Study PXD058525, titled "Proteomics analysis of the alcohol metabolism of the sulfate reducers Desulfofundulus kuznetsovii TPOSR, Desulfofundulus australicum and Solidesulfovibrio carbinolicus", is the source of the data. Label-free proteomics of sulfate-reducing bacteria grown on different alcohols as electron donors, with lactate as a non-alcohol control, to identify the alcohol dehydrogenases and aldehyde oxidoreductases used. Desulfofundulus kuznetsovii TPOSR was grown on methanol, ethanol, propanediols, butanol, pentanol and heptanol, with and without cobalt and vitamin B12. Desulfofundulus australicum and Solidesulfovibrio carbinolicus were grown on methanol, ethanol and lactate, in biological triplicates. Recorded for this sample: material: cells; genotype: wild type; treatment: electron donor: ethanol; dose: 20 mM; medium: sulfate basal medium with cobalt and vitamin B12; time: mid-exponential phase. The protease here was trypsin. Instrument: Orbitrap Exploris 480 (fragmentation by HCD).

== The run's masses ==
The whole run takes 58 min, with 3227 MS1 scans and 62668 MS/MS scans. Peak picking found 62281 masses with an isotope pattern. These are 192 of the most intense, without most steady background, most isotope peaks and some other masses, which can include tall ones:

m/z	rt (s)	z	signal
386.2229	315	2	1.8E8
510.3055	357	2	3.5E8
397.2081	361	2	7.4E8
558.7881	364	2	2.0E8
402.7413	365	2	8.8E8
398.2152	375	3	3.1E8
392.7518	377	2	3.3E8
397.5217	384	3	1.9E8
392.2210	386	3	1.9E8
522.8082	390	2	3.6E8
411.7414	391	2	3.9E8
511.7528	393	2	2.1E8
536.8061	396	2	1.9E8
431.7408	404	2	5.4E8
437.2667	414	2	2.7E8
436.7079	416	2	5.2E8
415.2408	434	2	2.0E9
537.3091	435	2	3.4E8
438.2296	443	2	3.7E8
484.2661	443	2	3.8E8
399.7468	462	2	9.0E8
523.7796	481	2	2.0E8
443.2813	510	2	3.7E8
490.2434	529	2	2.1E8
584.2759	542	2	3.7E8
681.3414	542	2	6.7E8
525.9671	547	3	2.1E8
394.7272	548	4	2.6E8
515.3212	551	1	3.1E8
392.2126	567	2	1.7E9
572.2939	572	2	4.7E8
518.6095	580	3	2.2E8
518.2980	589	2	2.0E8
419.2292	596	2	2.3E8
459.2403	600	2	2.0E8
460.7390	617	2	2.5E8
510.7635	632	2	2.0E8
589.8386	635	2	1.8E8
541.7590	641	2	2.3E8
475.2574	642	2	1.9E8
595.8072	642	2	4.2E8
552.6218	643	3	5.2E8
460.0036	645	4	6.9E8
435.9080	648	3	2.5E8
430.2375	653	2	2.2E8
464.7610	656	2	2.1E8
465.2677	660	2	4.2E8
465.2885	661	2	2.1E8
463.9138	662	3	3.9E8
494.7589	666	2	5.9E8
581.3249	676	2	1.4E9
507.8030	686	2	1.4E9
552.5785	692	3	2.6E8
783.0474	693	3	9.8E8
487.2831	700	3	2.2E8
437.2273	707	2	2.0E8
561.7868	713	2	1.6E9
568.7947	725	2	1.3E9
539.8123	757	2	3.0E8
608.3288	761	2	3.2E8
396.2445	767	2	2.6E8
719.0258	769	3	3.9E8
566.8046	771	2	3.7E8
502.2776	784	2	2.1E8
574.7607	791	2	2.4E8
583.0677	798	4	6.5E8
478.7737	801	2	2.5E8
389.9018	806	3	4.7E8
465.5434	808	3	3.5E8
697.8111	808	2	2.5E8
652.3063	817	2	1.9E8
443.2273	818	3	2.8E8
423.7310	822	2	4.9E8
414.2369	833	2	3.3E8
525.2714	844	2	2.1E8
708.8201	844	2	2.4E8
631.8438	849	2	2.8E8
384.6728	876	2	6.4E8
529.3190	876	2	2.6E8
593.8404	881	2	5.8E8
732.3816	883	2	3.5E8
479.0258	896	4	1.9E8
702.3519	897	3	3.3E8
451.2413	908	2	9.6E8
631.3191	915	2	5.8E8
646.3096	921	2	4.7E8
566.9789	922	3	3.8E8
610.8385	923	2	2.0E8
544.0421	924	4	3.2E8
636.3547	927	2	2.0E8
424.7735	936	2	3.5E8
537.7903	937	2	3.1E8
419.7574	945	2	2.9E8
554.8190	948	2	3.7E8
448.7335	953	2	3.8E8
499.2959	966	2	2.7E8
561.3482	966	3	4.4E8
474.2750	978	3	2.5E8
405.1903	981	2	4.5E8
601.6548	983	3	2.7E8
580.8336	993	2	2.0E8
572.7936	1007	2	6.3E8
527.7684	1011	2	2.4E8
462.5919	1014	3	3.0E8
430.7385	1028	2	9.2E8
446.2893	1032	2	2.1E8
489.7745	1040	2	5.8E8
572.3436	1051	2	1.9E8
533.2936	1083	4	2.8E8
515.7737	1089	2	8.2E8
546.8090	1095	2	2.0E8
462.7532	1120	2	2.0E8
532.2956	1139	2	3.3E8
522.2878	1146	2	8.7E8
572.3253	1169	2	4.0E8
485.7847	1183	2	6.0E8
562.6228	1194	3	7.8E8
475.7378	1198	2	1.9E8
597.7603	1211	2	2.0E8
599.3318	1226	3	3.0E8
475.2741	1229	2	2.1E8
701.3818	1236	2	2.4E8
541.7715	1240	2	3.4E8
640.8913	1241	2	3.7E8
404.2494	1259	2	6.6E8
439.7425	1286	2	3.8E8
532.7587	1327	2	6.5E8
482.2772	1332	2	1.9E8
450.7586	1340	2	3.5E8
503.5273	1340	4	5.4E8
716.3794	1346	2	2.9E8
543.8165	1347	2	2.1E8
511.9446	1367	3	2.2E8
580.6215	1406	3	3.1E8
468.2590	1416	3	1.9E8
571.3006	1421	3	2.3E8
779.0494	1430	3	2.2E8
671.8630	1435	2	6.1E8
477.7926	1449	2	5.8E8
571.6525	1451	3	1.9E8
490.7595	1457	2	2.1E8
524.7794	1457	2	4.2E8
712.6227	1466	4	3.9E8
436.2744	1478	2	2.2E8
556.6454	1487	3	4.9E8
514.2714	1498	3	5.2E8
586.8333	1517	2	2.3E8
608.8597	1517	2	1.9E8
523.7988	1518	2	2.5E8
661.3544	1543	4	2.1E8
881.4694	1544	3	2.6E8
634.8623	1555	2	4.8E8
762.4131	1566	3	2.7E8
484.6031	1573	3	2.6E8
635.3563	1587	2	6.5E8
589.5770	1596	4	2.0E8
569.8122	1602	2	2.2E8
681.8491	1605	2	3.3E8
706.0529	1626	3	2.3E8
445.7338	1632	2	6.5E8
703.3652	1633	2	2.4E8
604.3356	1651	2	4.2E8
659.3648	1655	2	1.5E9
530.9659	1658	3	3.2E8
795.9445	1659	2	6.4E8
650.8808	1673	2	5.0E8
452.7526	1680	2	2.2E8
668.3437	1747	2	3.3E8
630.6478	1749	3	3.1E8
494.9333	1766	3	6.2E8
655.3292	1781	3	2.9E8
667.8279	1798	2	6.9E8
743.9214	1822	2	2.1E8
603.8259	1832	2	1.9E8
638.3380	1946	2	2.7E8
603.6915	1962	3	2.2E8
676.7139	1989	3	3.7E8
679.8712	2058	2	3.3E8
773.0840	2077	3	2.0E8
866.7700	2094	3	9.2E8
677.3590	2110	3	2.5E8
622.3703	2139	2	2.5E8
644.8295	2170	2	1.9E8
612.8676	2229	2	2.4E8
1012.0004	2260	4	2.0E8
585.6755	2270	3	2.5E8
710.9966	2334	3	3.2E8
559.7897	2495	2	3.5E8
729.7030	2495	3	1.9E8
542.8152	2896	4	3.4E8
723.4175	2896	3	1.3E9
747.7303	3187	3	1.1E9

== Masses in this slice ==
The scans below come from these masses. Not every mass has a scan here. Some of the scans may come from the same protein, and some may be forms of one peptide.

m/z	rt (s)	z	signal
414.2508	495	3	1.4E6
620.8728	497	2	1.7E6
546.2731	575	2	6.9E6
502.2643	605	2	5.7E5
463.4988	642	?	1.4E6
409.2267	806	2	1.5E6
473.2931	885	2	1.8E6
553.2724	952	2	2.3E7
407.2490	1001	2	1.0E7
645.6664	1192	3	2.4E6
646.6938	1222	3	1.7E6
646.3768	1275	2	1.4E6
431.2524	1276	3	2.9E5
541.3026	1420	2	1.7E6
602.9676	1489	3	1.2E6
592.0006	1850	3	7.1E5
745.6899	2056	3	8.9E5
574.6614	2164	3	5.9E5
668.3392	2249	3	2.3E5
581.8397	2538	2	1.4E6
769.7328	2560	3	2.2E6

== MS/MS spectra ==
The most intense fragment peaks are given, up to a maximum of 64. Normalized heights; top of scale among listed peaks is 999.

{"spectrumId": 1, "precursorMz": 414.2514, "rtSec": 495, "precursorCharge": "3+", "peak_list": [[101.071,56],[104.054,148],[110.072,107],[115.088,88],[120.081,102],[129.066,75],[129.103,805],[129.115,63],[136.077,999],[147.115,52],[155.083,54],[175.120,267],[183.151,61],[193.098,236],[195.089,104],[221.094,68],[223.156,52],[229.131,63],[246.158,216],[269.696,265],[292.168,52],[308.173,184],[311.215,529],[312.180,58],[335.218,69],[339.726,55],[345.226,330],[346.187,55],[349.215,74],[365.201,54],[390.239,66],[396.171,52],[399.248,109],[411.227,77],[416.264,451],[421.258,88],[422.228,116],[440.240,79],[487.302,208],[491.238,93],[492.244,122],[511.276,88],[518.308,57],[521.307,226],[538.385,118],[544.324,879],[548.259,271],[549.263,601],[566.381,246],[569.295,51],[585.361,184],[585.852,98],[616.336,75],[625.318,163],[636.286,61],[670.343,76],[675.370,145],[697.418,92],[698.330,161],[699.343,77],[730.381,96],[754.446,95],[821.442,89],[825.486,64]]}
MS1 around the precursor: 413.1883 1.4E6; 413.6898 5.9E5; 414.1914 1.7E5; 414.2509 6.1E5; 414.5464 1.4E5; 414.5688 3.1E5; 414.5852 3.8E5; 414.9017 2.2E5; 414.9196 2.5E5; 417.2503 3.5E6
Candidate peptides:
- AKRPLMGAAVAR [0.99]
Labelled peaks: 544.324 y6; 416.264 y4; 345.226 y3; 175.120 y1; 566.381 b5; 521.307 y10^2+; 246.158 y2; 487.302 y5; 585.361 y11^2+; 104.054 M immonium; 675.370 y7; 538.385 a5; 754.446 b7; 697.418 b6; 349.215 b6^2+; 825.486 b8; 229.131 y2-17; 129.115 R immonium
Apparently also in the isolation window: LGHIPVNAQHR/3 at m/z 414.57, with 308.173 b3; 312.180 y2; 421.258 b4; 440.240 y3; 511.276 y4; 518.308 b5; 625.318 y5; 821.442 y7

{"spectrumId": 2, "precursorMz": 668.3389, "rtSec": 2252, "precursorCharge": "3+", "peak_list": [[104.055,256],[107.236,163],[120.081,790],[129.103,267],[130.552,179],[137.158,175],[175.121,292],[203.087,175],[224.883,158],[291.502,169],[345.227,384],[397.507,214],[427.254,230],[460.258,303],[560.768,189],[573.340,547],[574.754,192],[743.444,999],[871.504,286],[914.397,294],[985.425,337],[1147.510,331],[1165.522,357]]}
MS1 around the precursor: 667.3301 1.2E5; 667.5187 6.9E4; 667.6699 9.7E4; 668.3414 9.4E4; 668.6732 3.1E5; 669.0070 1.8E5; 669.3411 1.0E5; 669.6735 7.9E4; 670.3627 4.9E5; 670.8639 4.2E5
Candidate peptides:
- MMTLHDNAAFQGLLDAVR [0.90]
Labelled peaks: 743.444 y7; 120.081 F immonium; 573.340 y5; 345.227 y3; 985.425 b9; 460.258 y4; 914.397 b8; 175.121 y1; 871.504 y8; 104.055 M immonium; 427.254 y8-18^2+

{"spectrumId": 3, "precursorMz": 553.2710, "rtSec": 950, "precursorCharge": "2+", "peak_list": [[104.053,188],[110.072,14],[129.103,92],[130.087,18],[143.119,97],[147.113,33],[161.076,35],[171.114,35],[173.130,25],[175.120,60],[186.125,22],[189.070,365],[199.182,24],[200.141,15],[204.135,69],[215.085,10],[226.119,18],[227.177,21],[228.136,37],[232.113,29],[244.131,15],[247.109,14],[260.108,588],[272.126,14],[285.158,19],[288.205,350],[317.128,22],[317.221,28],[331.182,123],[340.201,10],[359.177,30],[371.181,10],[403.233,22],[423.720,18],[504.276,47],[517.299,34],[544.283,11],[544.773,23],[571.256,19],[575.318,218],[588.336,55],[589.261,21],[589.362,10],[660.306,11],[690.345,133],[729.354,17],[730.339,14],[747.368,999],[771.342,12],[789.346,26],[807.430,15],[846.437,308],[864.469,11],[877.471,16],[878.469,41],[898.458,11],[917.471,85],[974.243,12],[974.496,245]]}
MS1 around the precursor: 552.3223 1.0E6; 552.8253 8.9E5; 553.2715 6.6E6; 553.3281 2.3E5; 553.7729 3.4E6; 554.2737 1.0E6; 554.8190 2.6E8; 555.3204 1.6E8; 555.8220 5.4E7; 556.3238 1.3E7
Candidate peptides:
- MGAVGDATDIR [0.99]
Labelled peaks: 747.368 y7; 260.108 b3; 189.070 b2; 288.205 y2; 846.437 y8; 974.496 y10; 575.318 y5; 104.053 M immonium; 690.345 y6; 331.182 a4; 143.119 int AV-28; 917.471 y9; 175.120 y1; 504.276 y4; 228.136 int GAV; 171.114 int AV; 161.076 a2; 359.177 b4; 232.113 a3; 403.233 y3; 285.158 int GAVG; 423.720 y8^2+; 729.354 y7-18; 272.126 int VGD; 730.339 y7-17

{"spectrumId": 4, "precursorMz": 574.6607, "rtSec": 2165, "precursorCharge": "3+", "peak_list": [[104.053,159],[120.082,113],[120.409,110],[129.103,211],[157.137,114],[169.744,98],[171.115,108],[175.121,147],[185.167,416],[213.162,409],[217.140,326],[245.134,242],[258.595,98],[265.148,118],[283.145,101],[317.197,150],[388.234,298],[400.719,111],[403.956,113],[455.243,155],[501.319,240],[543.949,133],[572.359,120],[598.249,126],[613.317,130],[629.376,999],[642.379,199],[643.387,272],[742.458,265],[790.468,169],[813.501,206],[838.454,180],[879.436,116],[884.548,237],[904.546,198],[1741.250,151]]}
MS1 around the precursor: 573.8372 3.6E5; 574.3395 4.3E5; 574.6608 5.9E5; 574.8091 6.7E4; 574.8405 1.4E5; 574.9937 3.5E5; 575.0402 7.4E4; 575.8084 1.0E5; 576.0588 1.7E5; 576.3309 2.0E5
Candidate peptides:
- LVAVDDPQAALGALAAAR [0.99]
Labelled peaks: 629.376 y7; 185.167 a2; 213.162 b2; 388.234 y4; 742.458 y8; 501.319 y5; 884.548 y10; 813.501 y9; 317.197 y3; 175.121 y1; 613.317 b6; 572.359 y6; 171.115 int VA

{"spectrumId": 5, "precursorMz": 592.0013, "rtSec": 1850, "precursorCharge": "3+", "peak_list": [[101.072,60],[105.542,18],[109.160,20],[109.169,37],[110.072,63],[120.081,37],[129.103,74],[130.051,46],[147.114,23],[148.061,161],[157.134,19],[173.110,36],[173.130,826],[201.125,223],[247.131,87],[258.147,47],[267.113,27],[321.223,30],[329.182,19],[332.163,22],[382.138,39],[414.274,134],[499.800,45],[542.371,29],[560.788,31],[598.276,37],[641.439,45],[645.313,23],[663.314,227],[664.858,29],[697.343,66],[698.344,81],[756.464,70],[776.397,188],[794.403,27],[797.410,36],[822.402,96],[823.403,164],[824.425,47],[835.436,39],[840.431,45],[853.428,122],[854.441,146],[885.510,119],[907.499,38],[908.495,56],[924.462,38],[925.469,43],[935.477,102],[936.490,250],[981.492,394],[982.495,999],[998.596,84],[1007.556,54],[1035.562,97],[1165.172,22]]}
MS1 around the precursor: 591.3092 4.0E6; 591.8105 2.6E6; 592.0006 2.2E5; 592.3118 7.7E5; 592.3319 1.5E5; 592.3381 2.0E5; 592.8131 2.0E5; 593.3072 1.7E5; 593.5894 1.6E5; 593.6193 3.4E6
Candidate peptides:
- HEDPLAIIEDVKPGLK [0.99]
Labelled peaks: 663.314 b6; 776.397 b7; 414.274 y4; 885.510 y8; 998.596 y9; 129.103 y1-18; 756.464 y7; 110.072 H immonium; 499.800 y9^2+; 641.439 y6; 382.138 b3; 321.223 y6^2+; 542.371 y5; 267.113 b2; 147.114 y1; 332.163 b6^2+

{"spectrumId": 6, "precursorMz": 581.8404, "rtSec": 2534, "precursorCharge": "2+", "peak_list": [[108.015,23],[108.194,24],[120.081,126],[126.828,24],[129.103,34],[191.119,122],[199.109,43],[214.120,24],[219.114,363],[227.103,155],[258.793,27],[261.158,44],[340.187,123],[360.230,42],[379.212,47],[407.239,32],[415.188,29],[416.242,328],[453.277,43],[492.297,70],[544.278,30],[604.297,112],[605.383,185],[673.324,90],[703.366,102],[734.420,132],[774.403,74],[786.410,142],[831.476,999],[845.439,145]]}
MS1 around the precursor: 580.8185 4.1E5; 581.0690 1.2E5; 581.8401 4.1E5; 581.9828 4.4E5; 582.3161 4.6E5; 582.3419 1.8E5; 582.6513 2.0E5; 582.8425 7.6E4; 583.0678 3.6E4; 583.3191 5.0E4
Candidate peptides:
- FAIPEIIFGR [0.99]
Labelled peaks: 831.476 y7; 219.114 b2; 416.242 y7^2+; 605.383 y5; 227.103 int PE; 734.420 y6; 120.081 F immonium; 340.187 int IPE; 191.119 a2; 492.297 y4; 379.212 y3; 199.109 int PE-28; 453.277 int IPEI; 407.239 y7-18^2+

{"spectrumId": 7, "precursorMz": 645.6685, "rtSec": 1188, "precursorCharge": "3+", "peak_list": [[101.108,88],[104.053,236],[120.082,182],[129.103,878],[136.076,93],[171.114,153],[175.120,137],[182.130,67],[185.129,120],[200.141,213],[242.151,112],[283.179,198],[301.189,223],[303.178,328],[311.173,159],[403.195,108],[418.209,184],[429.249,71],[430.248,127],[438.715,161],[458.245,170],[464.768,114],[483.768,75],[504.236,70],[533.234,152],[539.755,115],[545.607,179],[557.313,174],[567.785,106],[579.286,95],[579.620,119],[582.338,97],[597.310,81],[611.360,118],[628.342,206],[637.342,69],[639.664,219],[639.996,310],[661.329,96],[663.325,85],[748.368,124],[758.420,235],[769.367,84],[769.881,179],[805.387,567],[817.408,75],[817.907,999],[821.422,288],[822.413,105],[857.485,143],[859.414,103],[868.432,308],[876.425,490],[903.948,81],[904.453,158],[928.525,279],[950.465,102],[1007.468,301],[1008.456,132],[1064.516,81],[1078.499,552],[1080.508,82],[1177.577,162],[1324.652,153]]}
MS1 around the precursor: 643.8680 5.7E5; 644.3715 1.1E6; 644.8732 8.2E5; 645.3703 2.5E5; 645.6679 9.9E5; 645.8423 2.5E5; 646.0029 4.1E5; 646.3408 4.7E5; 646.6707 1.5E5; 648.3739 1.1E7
Candidate peptides:
- KATPGGVFVAMAGSKDDGAR [0.99]
Labelled peaks: 817.907 y17^2+; 805.387 y8; 1078.499 y11; 876.425 y9; 303.178 y3; 639.996 parent-17^3+; 868.432 y18^2+; 1007.468 y10; 928.525 b10; 104.053 M immonium; 758.420 b8; 301.189 b3; 639.664 parent-18^3+; 200.141 b2; 283.179 b3-18; 418.209 y4; 120.082 F immonium; 545.607 y17^3+; 557.313 int PGGVFV; 458.245 int PGGVF; 1177.577 y12; 438.715 y9^2+; 311.173 int PGGV; 904.453 y19^2+ M+1; 171.114 int VA; 1324.652 y13; 533.234 y5; 857.485 b9; 175.120 y1; 748.368 y7; 579.620 y18^3+ M+1; 611.360 b7; 539.755 y11^2+; 464.768 b10^2+; 403.195 y8^2+; 859.414 y18-18^2+; 661.329 y6; 579.286 y18^3+; 101.108 a1; 903.948 y19^2+; 429.249 b9^2+; 504.236 y10^2+; 182.130 b2-18

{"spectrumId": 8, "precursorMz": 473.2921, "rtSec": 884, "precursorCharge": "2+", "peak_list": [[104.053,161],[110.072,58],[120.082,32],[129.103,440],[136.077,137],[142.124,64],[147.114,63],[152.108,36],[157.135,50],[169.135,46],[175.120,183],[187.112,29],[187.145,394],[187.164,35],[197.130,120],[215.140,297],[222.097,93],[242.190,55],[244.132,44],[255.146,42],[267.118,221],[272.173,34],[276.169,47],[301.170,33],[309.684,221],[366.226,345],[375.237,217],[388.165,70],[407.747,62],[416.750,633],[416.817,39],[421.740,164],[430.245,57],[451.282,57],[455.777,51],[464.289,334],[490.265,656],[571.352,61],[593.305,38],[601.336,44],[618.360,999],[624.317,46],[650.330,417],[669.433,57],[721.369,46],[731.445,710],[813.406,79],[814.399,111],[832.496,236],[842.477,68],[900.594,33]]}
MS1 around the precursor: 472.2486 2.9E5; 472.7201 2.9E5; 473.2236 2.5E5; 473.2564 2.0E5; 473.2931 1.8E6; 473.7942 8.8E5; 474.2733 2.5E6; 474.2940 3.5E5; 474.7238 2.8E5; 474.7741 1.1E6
Candidate peptides:
- LTIKDVTR [0.99]
Labelled peaks: 618.360 y5; 731.445 y6; 490.265 y4; 416.750 y7^2+; 187.145 a2; 366.226 y6^2+; 464.289 parent-18^2+; 215.140 b2; 832.496 y7; 309.684 y5^2+; 375.237 y3; 175.120 y1; 197.130 b2-18; 407.747 y7-18^2+; 571.352 b5; 242.190 int IK; 276.169 y2; 244.132 int KD; 601.336 y5-17; 301.170 y5-17^2+

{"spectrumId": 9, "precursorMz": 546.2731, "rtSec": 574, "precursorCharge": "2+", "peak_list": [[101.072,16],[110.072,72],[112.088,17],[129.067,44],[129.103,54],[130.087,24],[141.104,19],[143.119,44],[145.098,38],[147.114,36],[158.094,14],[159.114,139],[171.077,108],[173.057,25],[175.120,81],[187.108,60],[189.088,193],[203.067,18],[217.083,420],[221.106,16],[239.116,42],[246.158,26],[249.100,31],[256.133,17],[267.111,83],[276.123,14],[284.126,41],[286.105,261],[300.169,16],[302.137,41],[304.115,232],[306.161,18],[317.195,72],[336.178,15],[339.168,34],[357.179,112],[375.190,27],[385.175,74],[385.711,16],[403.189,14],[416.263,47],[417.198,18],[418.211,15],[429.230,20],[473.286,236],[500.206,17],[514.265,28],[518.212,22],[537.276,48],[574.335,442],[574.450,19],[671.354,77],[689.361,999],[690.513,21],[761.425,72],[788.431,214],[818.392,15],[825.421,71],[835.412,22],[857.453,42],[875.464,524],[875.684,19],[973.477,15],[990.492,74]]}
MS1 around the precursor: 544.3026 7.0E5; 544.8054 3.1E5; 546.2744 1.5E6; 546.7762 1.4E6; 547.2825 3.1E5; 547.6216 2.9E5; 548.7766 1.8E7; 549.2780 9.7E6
Candidate peptides:
- TDSVDTGVAAR [0.99]
Labelled peaks: 689.361 y7; 875.464 y9; 574.335 y6; 217.083 b2; 286.105 b3-18; 473.286 y5; 304.115 b3; 788.431 y8; 189.088 a2; 159.114 int SV-28; 175.120 y1; 671.354 y7-18; 990.492 y10; 385.175 b4-18; 317.195 y3; 187.108 int SV; 416.263 y4; 857.453 y9-18; 284.126 int DSV-18; 302.137 int DSV; 375.190 a4; 246.158 y2; 518.212 b5; 429.230 y9-18^2+; 203.067 int DS; 112.088 R-17 immonium; 500.206 b5-18; 385.711 y8-18^2+; 300.169 y3-17; 336.178 y7-18^2+; 276.123 a3; 158.094 y1-17; 403.189 b4

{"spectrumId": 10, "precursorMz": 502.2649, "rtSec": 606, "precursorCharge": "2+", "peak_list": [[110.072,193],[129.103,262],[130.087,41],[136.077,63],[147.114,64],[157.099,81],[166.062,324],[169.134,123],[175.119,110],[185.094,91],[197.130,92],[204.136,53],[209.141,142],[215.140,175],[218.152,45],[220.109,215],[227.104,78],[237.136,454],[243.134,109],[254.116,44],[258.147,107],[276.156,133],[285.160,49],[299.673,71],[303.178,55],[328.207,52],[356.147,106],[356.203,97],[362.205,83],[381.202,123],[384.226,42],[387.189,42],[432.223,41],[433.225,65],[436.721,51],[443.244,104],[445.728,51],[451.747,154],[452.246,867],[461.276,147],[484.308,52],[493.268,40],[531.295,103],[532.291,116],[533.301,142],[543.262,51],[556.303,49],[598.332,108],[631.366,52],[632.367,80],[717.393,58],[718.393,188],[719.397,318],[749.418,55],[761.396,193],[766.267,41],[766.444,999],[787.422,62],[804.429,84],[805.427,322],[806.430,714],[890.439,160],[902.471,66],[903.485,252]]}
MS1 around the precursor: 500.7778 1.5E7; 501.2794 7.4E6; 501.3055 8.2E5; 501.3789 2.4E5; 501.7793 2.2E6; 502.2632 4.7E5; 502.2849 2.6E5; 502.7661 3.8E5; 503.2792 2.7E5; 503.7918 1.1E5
Candidate peptides:
- LEYHVGTGK [0.99]
Labelled peaks: 129.103 y1-18; 761.396 y7; 110.072 H immonium; 215.140 a2; 890.439 y8; 461.276 y5; 381.202 y7^2+; 243.134 b2; 598.332 y6; 362.205 y4; 299.673 y6^2+; 147.114 y1; 136.077 Y immonium; 204.136 y2; 436.721 y8-18^2+; 445.728 y8^2+; 543.262 b4; 130.087 y1-17; 493.268 parent-18^2+
Apparently also in the isolation window: VPSSVVEQR/2 at m/z 500.78, with 175.119 y1; 197.130 b2; 303.178 y2; 432.223 y3; 531.295 y4; 717.393 y6; 804.429 y7

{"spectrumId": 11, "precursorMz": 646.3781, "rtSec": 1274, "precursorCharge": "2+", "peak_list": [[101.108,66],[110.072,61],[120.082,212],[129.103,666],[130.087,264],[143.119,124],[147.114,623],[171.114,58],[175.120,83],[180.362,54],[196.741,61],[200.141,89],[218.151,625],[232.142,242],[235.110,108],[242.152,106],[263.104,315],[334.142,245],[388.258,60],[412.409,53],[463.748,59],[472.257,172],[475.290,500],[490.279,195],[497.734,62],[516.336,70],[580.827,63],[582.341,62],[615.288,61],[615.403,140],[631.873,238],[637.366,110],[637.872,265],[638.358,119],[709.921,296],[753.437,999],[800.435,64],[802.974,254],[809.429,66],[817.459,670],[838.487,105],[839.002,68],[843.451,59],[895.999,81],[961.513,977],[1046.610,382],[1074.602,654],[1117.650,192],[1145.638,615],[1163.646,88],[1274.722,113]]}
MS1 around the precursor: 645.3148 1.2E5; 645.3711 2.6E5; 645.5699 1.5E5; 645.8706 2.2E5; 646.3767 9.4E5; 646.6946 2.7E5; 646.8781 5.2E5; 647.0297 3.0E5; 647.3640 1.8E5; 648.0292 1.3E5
Candidate peptides:
- RVLFVSDSGLAK [0.99]
Labelled peaks: 961.513 b9; 817.459 b7; 129.103 y1-18; 1074.602 b10; 218.151 y2; 147.114 y1; 1145.638 b11; 475.290 y5; 1046.610 a10; 130.087 y1-17; 120.082 F immonium; 1117.650 a11; 472.257 b9-18^2+; 615.403 b5; 143.119 int GL-28; 637.366 parent-18^2+; 242.152 int GLA; 200.141 y2-18; 516.336 b4; 101.108 K immonium; 800.435 b7-17; 388.258 y4; 171.114 int GL

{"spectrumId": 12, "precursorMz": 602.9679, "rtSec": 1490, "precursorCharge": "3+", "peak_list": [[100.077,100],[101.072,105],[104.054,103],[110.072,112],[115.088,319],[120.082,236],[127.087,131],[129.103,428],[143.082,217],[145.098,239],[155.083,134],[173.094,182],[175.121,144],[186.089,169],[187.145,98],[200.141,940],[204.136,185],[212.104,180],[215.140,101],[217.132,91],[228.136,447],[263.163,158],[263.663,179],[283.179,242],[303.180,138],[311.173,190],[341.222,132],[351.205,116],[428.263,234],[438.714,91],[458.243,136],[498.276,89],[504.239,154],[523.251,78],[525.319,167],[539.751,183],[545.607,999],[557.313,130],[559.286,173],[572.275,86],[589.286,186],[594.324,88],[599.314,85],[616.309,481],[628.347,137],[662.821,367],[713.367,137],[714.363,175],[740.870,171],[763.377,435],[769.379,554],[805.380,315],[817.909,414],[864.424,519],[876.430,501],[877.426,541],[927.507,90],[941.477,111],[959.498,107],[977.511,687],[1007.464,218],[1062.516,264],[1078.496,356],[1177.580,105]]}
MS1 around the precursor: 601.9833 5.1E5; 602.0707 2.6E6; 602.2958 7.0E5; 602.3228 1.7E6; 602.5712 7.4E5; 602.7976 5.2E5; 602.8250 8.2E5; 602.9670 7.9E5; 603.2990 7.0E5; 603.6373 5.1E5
Against scan 7, this peptide measures about 128.10 Da lighter. The peaks in common include scan 7's y9^2+, y10, y10^2+, y11, y11^2+, y12, y17^2+ and y17^3+.
Candidate peptides:
- ATPGGVFVAMAGSKDDGAR [0.99]
Labelled peaks: 545.607 y17^3+; 769.379 y16^2+; 877.426 y9 M+1; 876.430 y9; 817.909 y17^2+; 662.821 y13^2+; 1078.496 y11; 805.380 y8; 145.098 a2; 120.082 F immonium; 1007.464 y10; 311.173 int PGGV; 589.286 y12^2+; 539.751 y11^2+; 173.094 b2; 212.104 int PGG; 740.870 y15^2+; 504.239 y10^2+; 175.121 y1; 303.180 y3; 458.243 int PGGVF; 155.083 b2-18; 557.313 int PGGVFV; 1177.580 y12; 104.054 M immonium; 438.714 y9^2+

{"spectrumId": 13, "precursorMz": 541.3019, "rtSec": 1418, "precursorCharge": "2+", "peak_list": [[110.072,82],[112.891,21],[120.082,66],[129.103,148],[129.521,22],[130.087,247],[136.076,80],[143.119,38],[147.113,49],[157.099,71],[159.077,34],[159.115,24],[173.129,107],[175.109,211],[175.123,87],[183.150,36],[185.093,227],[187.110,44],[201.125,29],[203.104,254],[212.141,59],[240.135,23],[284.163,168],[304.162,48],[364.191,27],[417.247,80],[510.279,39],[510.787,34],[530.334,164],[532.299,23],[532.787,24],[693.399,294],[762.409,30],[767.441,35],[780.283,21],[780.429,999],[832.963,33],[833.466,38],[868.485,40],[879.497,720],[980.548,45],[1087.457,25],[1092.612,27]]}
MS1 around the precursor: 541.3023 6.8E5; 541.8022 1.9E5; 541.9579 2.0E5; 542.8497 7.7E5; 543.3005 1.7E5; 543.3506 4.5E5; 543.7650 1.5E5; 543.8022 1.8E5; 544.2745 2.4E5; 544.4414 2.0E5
Candidate peptides:
- TTVSYLIER [0.99]
Labelled peaks: 780.429 y6; 879.497 y7; 693.399 y5; 203.104 b2; 185.093 b2-18; 175.109 a2; 284.163 b3-18; 530.334 y4; 173.129 int TV-28; 175.123 y1; 417.247 y3; 136.076 Y immonium; 304.162 y2; 980.548 y8; 187.110 int VS; 762.409 y6-18; 201.125 int TV; 364.191 int SYL; 159.115 int VS-28; 532.787 parent-17^2+; 532.299 parent-18^2+

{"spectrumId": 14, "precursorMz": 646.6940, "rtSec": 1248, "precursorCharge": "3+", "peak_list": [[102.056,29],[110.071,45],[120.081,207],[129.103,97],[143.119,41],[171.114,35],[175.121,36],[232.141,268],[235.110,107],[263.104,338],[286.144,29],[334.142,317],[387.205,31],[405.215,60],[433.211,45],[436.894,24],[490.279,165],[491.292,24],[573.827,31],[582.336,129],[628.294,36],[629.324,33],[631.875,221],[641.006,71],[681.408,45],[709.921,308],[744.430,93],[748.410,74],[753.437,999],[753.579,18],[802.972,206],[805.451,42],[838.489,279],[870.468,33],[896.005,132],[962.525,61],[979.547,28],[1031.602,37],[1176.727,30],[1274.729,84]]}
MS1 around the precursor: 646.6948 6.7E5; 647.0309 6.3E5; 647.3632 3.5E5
Candidate peptides:
- FDAVSGVVAIPPRKPGDGR [0.99]
Labelled peaks: 753.437 y15^2+; 263.104 b2; 334.142 b3; 709.921 y14^2+; 838.489 y17^2+; 232.141 y2; 631.875 y12^2+; 120.081 F immonium; 802.972 y16^2+; 490.279 y9^2+; 896.005 y18^2+; 582.336 y11^2+; 235.110 a2; 744.430 y15-18^2+; 962.525 y9-17; 405.215 a4; 681.408 y13^2+; 433.211 b4; 143.119 int AV-28; 175.121 y1; 171.114 int AV; 573.827 y11-17^2+; 286.144 int DAV; 979.547 y9

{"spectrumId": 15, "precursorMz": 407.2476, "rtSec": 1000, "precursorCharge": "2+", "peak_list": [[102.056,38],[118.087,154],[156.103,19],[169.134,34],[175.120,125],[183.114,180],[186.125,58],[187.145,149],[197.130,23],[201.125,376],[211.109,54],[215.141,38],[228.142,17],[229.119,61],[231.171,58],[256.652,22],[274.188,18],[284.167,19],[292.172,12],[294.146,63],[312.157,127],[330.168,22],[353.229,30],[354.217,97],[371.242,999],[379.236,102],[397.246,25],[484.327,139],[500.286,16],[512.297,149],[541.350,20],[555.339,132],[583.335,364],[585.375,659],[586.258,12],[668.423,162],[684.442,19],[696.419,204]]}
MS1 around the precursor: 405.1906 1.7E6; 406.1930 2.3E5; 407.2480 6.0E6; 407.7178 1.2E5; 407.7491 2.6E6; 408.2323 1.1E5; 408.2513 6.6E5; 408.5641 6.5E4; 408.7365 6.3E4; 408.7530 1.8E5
Candidate peptides:
- EVTIPVR [0.99]
Labelled peaks: 371.242 y3; 585.375 y5; 201.125 a2; 187.145 int TI-28; 484.327 y4; 312.157 b3-18; 175.120 y1; 354.217 y3-17; 229.119 b2; 211.109 b2-18; 102.056 a1; 215.141 int TI; 169.134 int PV-28; 353.229 y3-18; 197.130 int PV; 330.168 b3; 684.442 y6; 274.188 y2

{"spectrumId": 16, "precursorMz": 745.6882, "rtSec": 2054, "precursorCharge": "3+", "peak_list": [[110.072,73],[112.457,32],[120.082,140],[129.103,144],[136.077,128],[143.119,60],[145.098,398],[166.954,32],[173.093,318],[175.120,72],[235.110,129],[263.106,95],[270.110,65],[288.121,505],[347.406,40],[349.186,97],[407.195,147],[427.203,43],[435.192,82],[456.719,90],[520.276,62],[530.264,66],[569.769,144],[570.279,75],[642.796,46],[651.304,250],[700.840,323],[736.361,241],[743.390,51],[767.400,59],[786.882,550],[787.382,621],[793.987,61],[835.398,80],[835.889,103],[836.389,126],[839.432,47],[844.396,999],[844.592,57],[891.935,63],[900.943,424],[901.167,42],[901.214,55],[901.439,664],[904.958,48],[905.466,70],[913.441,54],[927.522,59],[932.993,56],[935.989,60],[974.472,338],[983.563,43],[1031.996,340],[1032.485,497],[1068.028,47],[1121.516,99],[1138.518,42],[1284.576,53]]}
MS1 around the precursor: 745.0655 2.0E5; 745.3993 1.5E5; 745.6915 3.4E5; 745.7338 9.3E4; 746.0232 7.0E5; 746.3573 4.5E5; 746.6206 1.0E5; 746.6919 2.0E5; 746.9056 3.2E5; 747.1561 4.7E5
Candidate peptides:
- TADFLDTAVYPEMRFESSR [0.99]
Labelled peaks: 844.396 y14^2+; 901.439 y15^2+ M+1; 787.382 y13^2+ M+1; 786.882 y13^2+; 288.121 b3; 900.943 y15^2+; 145.098 a2; 1031.996 y17^2+; 974.472 y16^2+; 700.840 y11^2+; 173.093 b2; 651.304 y10^2+; 736.361 y12^2+; 407.195 a4; 569.769 y9^2+; 120.082 F immonium; 235.110 int DF-28; 136.077 Y immonium; 836.389 y14-17^2+ M+1; 835.889 y14-17^2+; 1121.516 y9-17; 349.186 y3; 263.106 int DF; 456.719 y7^2+; 435.192 b4; 835.398 b8; 175.120 y1; 530.264 b5-18; 270.110 b3-18; 891.935 y15-18^2+; 1284.576 y10-17; 642.796 y10-17^2+

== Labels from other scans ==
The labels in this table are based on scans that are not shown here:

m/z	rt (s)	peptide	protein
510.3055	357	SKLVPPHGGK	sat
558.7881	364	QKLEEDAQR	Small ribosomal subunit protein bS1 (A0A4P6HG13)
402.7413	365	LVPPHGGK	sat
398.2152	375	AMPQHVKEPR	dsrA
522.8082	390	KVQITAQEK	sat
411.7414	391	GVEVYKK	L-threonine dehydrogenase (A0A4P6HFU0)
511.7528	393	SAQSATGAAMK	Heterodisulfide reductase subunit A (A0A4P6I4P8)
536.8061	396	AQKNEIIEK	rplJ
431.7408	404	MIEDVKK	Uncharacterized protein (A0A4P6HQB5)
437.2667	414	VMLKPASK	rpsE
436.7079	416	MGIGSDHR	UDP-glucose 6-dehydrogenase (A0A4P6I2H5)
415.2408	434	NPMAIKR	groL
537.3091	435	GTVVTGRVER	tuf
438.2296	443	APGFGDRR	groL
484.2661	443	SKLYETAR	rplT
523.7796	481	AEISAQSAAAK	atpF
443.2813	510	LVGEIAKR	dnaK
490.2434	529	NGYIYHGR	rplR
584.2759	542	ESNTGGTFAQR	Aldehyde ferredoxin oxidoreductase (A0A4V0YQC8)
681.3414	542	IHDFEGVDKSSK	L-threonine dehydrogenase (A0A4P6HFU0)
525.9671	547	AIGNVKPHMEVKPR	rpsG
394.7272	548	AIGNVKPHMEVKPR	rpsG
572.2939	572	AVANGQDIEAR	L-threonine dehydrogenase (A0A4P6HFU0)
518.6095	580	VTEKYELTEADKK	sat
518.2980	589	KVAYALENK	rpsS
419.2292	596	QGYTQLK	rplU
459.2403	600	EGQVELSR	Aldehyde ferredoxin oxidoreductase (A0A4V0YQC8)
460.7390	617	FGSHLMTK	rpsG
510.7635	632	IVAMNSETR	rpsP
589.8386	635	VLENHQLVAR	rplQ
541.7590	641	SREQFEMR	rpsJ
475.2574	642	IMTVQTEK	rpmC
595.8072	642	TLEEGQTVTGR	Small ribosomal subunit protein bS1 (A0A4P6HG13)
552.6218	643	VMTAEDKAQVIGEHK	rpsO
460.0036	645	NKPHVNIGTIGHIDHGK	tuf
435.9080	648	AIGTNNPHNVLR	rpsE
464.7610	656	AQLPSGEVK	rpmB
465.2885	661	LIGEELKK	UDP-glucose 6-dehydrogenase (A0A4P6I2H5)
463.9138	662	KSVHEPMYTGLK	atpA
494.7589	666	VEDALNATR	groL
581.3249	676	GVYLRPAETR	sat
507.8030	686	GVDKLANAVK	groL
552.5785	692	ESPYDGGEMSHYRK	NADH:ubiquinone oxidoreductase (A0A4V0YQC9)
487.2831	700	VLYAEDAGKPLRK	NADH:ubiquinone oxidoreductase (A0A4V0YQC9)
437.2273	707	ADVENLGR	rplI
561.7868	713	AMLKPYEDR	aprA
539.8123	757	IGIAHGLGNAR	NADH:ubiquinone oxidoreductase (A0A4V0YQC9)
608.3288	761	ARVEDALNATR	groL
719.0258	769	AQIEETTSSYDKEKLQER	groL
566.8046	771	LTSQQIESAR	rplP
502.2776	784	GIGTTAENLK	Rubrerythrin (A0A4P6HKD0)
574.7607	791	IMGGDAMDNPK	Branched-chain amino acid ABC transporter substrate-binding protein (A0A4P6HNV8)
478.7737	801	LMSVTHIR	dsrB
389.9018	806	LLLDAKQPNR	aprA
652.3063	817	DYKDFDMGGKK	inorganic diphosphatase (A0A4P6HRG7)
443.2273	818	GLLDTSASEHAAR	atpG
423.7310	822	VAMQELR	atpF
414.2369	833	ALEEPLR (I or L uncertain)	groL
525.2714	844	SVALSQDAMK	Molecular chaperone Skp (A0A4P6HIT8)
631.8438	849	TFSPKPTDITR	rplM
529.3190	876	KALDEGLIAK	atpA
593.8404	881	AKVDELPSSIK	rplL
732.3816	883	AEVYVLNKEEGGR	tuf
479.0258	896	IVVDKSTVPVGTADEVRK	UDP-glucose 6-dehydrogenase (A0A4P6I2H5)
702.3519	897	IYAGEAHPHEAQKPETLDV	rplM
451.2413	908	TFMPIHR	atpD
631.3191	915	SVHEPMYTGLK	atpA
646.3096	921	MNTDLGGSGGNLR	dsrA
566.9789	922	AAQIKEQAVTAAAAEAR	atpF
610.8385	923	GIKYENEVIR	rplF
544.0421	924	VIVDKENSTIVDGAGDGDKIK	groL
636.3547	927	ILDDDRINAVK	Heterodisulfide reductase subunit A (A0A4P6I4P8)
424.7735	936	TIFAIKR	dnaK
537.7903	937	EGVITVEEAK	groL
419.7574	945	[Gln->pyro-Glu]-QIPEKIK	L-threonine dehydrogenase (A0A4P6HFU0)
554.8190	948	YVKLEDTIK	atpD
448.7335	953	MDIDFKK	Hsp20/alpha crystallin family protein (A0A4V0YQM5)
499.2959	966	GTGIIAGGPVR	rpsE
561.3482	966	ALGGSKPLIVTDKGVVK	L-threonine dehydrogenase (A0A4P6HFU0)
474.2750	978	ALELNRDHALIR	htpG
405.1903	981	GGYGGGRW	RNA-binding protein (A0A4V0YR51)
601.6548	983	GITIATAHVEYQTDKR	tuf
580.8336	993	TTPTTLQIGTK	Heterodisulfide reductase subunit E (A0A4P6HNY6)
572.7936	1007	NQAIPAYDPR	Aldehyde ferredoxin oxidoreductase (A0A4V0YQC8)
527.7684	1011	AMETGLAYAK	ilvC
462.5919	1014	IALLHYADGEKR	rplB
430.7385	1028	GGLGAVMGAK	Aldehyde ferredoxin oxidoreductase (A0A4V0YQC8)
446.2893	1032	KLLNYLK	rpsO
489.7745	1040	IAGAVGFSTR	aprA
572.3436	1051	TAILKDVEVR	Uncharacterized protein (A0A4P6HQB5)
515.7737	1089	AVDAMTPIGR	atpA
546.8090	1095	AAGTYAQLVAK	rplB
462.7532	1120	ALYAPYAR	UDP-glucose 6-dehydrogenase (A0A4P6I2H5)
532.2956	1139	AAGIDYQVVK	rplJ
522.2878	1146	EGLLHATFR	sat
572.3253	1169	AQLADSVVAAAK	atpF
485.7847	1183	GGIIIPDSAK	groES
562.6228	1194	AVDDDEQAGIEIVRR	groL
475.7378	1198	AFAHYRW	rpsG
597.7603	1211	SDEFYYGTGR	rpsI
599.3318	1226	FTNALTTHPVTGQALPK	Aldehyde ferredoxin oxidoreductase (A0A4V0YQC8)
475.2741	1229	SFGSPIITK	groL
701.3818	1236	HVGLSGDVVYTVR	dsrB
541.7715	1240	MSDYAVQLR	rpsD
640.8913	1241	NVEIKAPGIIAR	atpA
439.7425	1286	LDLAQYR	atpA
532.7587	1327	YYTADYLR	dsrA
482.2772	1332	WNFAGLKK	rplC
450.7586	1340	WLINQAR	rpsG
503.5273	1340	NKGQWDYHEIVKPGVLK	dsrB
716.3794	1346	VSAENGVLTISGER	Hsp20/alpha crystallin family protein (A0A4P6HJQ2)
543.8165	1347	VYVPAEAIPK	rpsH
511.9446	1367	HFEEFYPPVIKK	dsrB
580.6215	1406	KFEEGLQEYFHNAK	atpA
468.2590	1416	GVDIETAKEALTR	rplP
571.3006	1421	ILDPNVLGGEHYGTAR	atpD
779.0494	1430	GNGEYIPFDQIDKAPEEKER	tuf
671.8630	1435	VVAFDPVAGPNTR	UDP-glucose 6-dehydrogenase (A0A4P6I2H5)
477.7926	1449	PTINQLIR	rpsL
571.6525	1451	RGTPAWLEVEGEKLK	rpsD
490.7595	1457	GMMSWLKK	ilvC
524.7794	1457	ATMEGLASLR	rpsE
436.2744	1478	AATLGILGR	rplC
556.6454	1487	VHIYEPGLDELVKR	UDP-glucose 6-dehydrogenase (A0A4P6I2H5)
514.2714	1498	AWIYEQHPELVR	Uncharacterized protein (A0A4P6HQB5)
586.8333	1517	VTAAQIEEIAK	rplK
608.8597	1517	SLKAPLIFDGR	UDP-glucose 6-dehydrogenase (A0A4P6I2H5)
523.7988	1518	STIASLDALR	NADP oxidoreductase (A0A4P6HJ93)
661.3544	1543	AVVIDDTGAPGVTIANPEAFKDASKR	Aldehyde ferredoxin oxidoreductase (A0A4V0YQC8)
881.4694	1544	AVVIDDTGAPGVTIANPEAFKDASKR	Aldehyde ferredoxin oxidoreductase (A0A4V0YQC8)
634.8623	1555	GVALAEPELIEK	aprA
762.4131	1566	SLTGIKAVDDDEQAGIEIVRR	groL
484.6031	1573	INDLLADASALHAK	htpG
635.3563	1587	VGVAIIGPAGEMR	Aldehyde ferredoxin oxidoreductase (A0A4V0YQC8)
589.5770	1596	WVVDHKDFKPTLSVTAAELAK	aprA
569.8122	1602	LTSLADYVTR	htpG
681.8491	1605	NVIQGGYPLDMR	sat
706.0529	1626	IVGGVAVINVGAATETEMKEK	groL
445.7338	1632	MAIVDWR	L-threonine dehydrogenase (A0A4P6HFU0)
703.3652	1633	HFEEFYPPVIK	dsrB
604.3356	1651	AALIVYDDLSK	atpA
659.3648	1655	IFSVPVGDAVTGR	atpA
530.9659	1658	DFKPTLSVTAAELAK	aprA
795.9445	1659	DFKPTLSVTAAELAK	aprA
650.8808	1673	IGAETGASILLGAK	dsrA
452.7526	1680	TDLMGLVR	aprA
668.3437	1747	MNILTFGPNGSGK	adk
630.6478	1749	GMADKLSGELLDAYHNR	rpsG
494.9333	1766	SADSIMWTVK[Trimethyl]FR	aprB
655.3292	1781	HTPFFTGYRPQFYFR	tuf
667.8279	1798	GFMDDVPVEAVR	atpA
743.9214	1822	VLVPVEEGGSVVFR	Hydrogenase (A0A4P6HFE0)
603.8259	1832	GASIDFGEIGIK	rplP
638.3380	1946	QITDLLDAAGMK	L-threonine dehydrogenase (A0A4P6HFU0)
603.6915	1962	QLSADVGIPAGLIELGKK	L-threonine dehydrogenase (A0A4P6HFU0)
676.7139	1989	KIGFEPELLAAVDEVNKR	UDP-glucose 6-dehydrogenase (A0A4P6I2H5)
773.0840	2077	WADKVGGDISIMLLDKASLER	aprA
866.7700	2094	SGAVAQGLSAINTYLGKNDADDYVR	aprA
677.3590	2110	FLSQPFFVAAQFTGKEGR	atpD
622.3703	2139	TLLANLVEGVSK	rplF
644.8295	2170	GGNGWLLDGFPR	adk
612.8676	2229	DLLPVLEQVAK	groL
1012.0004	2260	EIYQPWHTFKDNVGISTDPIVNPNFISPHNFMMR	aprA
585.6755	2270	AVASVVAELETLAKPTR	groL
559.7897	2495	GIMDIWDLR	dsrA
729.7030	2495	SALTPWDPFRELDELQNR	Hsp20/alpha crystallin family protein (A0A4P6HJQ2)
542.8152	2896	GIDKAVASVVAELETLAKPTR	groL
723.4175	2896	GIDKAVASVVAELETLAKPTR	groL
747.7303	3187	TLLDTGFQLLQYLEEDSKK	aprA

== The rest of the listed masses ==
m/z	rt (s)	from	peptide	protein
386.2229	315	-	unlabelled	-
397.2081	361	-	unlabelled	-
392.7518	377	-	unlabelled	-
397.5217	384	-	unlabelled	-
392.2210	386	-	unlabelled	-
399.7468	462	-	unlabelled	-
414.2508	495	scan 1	AKRPLMGAAVAR	murE
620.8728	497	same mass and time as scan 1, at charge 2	AKRPLMGAAVAR	murE
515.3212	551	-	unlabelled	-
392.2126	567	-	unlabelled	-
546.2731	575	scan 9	TDSVDTGVAAR	Polyisoprenoid-binding protein (A0A4P6HGM1)
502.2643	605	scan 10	LEYHVGTGK	Polyisoprenoid-binding protein (A0A4P6HGM1)
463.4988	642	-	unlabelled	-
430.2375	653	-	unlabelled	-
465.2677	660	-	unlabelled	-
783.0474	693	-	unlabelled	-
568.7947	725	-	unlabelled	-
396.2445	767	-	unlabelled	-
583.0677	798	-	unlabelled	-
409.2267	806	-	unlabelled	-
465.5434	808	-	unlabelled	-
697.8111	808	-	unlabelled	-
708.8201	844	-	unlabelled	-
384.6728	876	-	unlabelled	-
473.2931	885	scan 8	LTIKDVTR	Polyisoprenoid-binding protein (A0A4P6HGM1)
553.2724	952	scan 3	MGAVGDATDIR	Polyisoprenoid-binding protein (A0A4P6HGM1)
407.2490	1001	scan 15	EVTIPVR	Polyisoprenoid-binding protein (A0A4P6HGM1)
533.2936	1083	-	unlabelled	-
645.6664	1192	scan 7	KATPGGVFVAMAGSKDDGAR	murE
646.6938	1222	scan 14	FDAVSGVVAIPPRKPGDGR	Polyisoprenoid-binding protein (A0A4P6HGM1)
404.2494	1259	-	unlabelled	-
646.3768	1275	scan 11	RVLFVSDSGLAK	Alcohol dehydrogenase (A0A4P6HFH8)
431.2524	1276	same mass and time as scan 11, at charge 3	RVLFVSDSGLAK	Alcohol dehydrogenase (A0A4P6HFH8)
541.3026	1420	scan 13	TTVSYLIER	murE
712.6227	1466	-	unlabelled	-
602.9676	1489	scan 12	ATPGGVFVAMAGSKDDGAR	murE
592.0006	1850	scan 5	HEDPLAIIEDVKPGLK	murE
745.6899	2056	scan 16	TADFLDTAVYPEMRFESSR	Polyisoprenoid-binding protein (A0A4P6HGM1)
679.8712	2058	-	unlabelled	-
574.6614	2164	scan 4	LVAVDDPQAALGALAAAR	murE
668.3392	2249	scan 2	MMTLHDNAAFQGLLDAVR	murE
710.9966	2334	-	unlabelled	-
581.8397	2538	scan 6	FAIPEIIFGR	Alcohol dehydrogenase (A0A4P6HFH8)
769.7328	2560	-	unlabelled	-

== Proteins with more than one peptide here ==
- Scans 1, 2, 4, 5, 7, 12 and 13: 7 peptides of UDP-N-acetylmuramoyl-L-alanyl-D-glutamate--2,6-diaminopimelate ligase (murE, A0A4P6HRW2, Solidesulfovibrio carbinolicus). These scans cover residues 1-18, 30-49, 78-95, 115-123, 386-397 and 411-426 of its 487 residues.
- Scans 3, 8, 9, 10, 14, 15 and 16: 7 peptides of Polyisoprenoid-binding protein (C3Y92_03155, A0A4P6HGM1, Solidesulfovibrio carbinolicus). These scans cover residues 90-108, 115-125, 131-149, 164-178, 205-213 and 217-227 of its 247 residues.
- Scans 6 and 11: 2 peptides of Alcohol dehydrogenase (C3Y92_00795, A0A4P6HFH8, Solidesulfovibrio carbinolicus). These scans cover residues 6-15 and 32-43 of its 380 residues.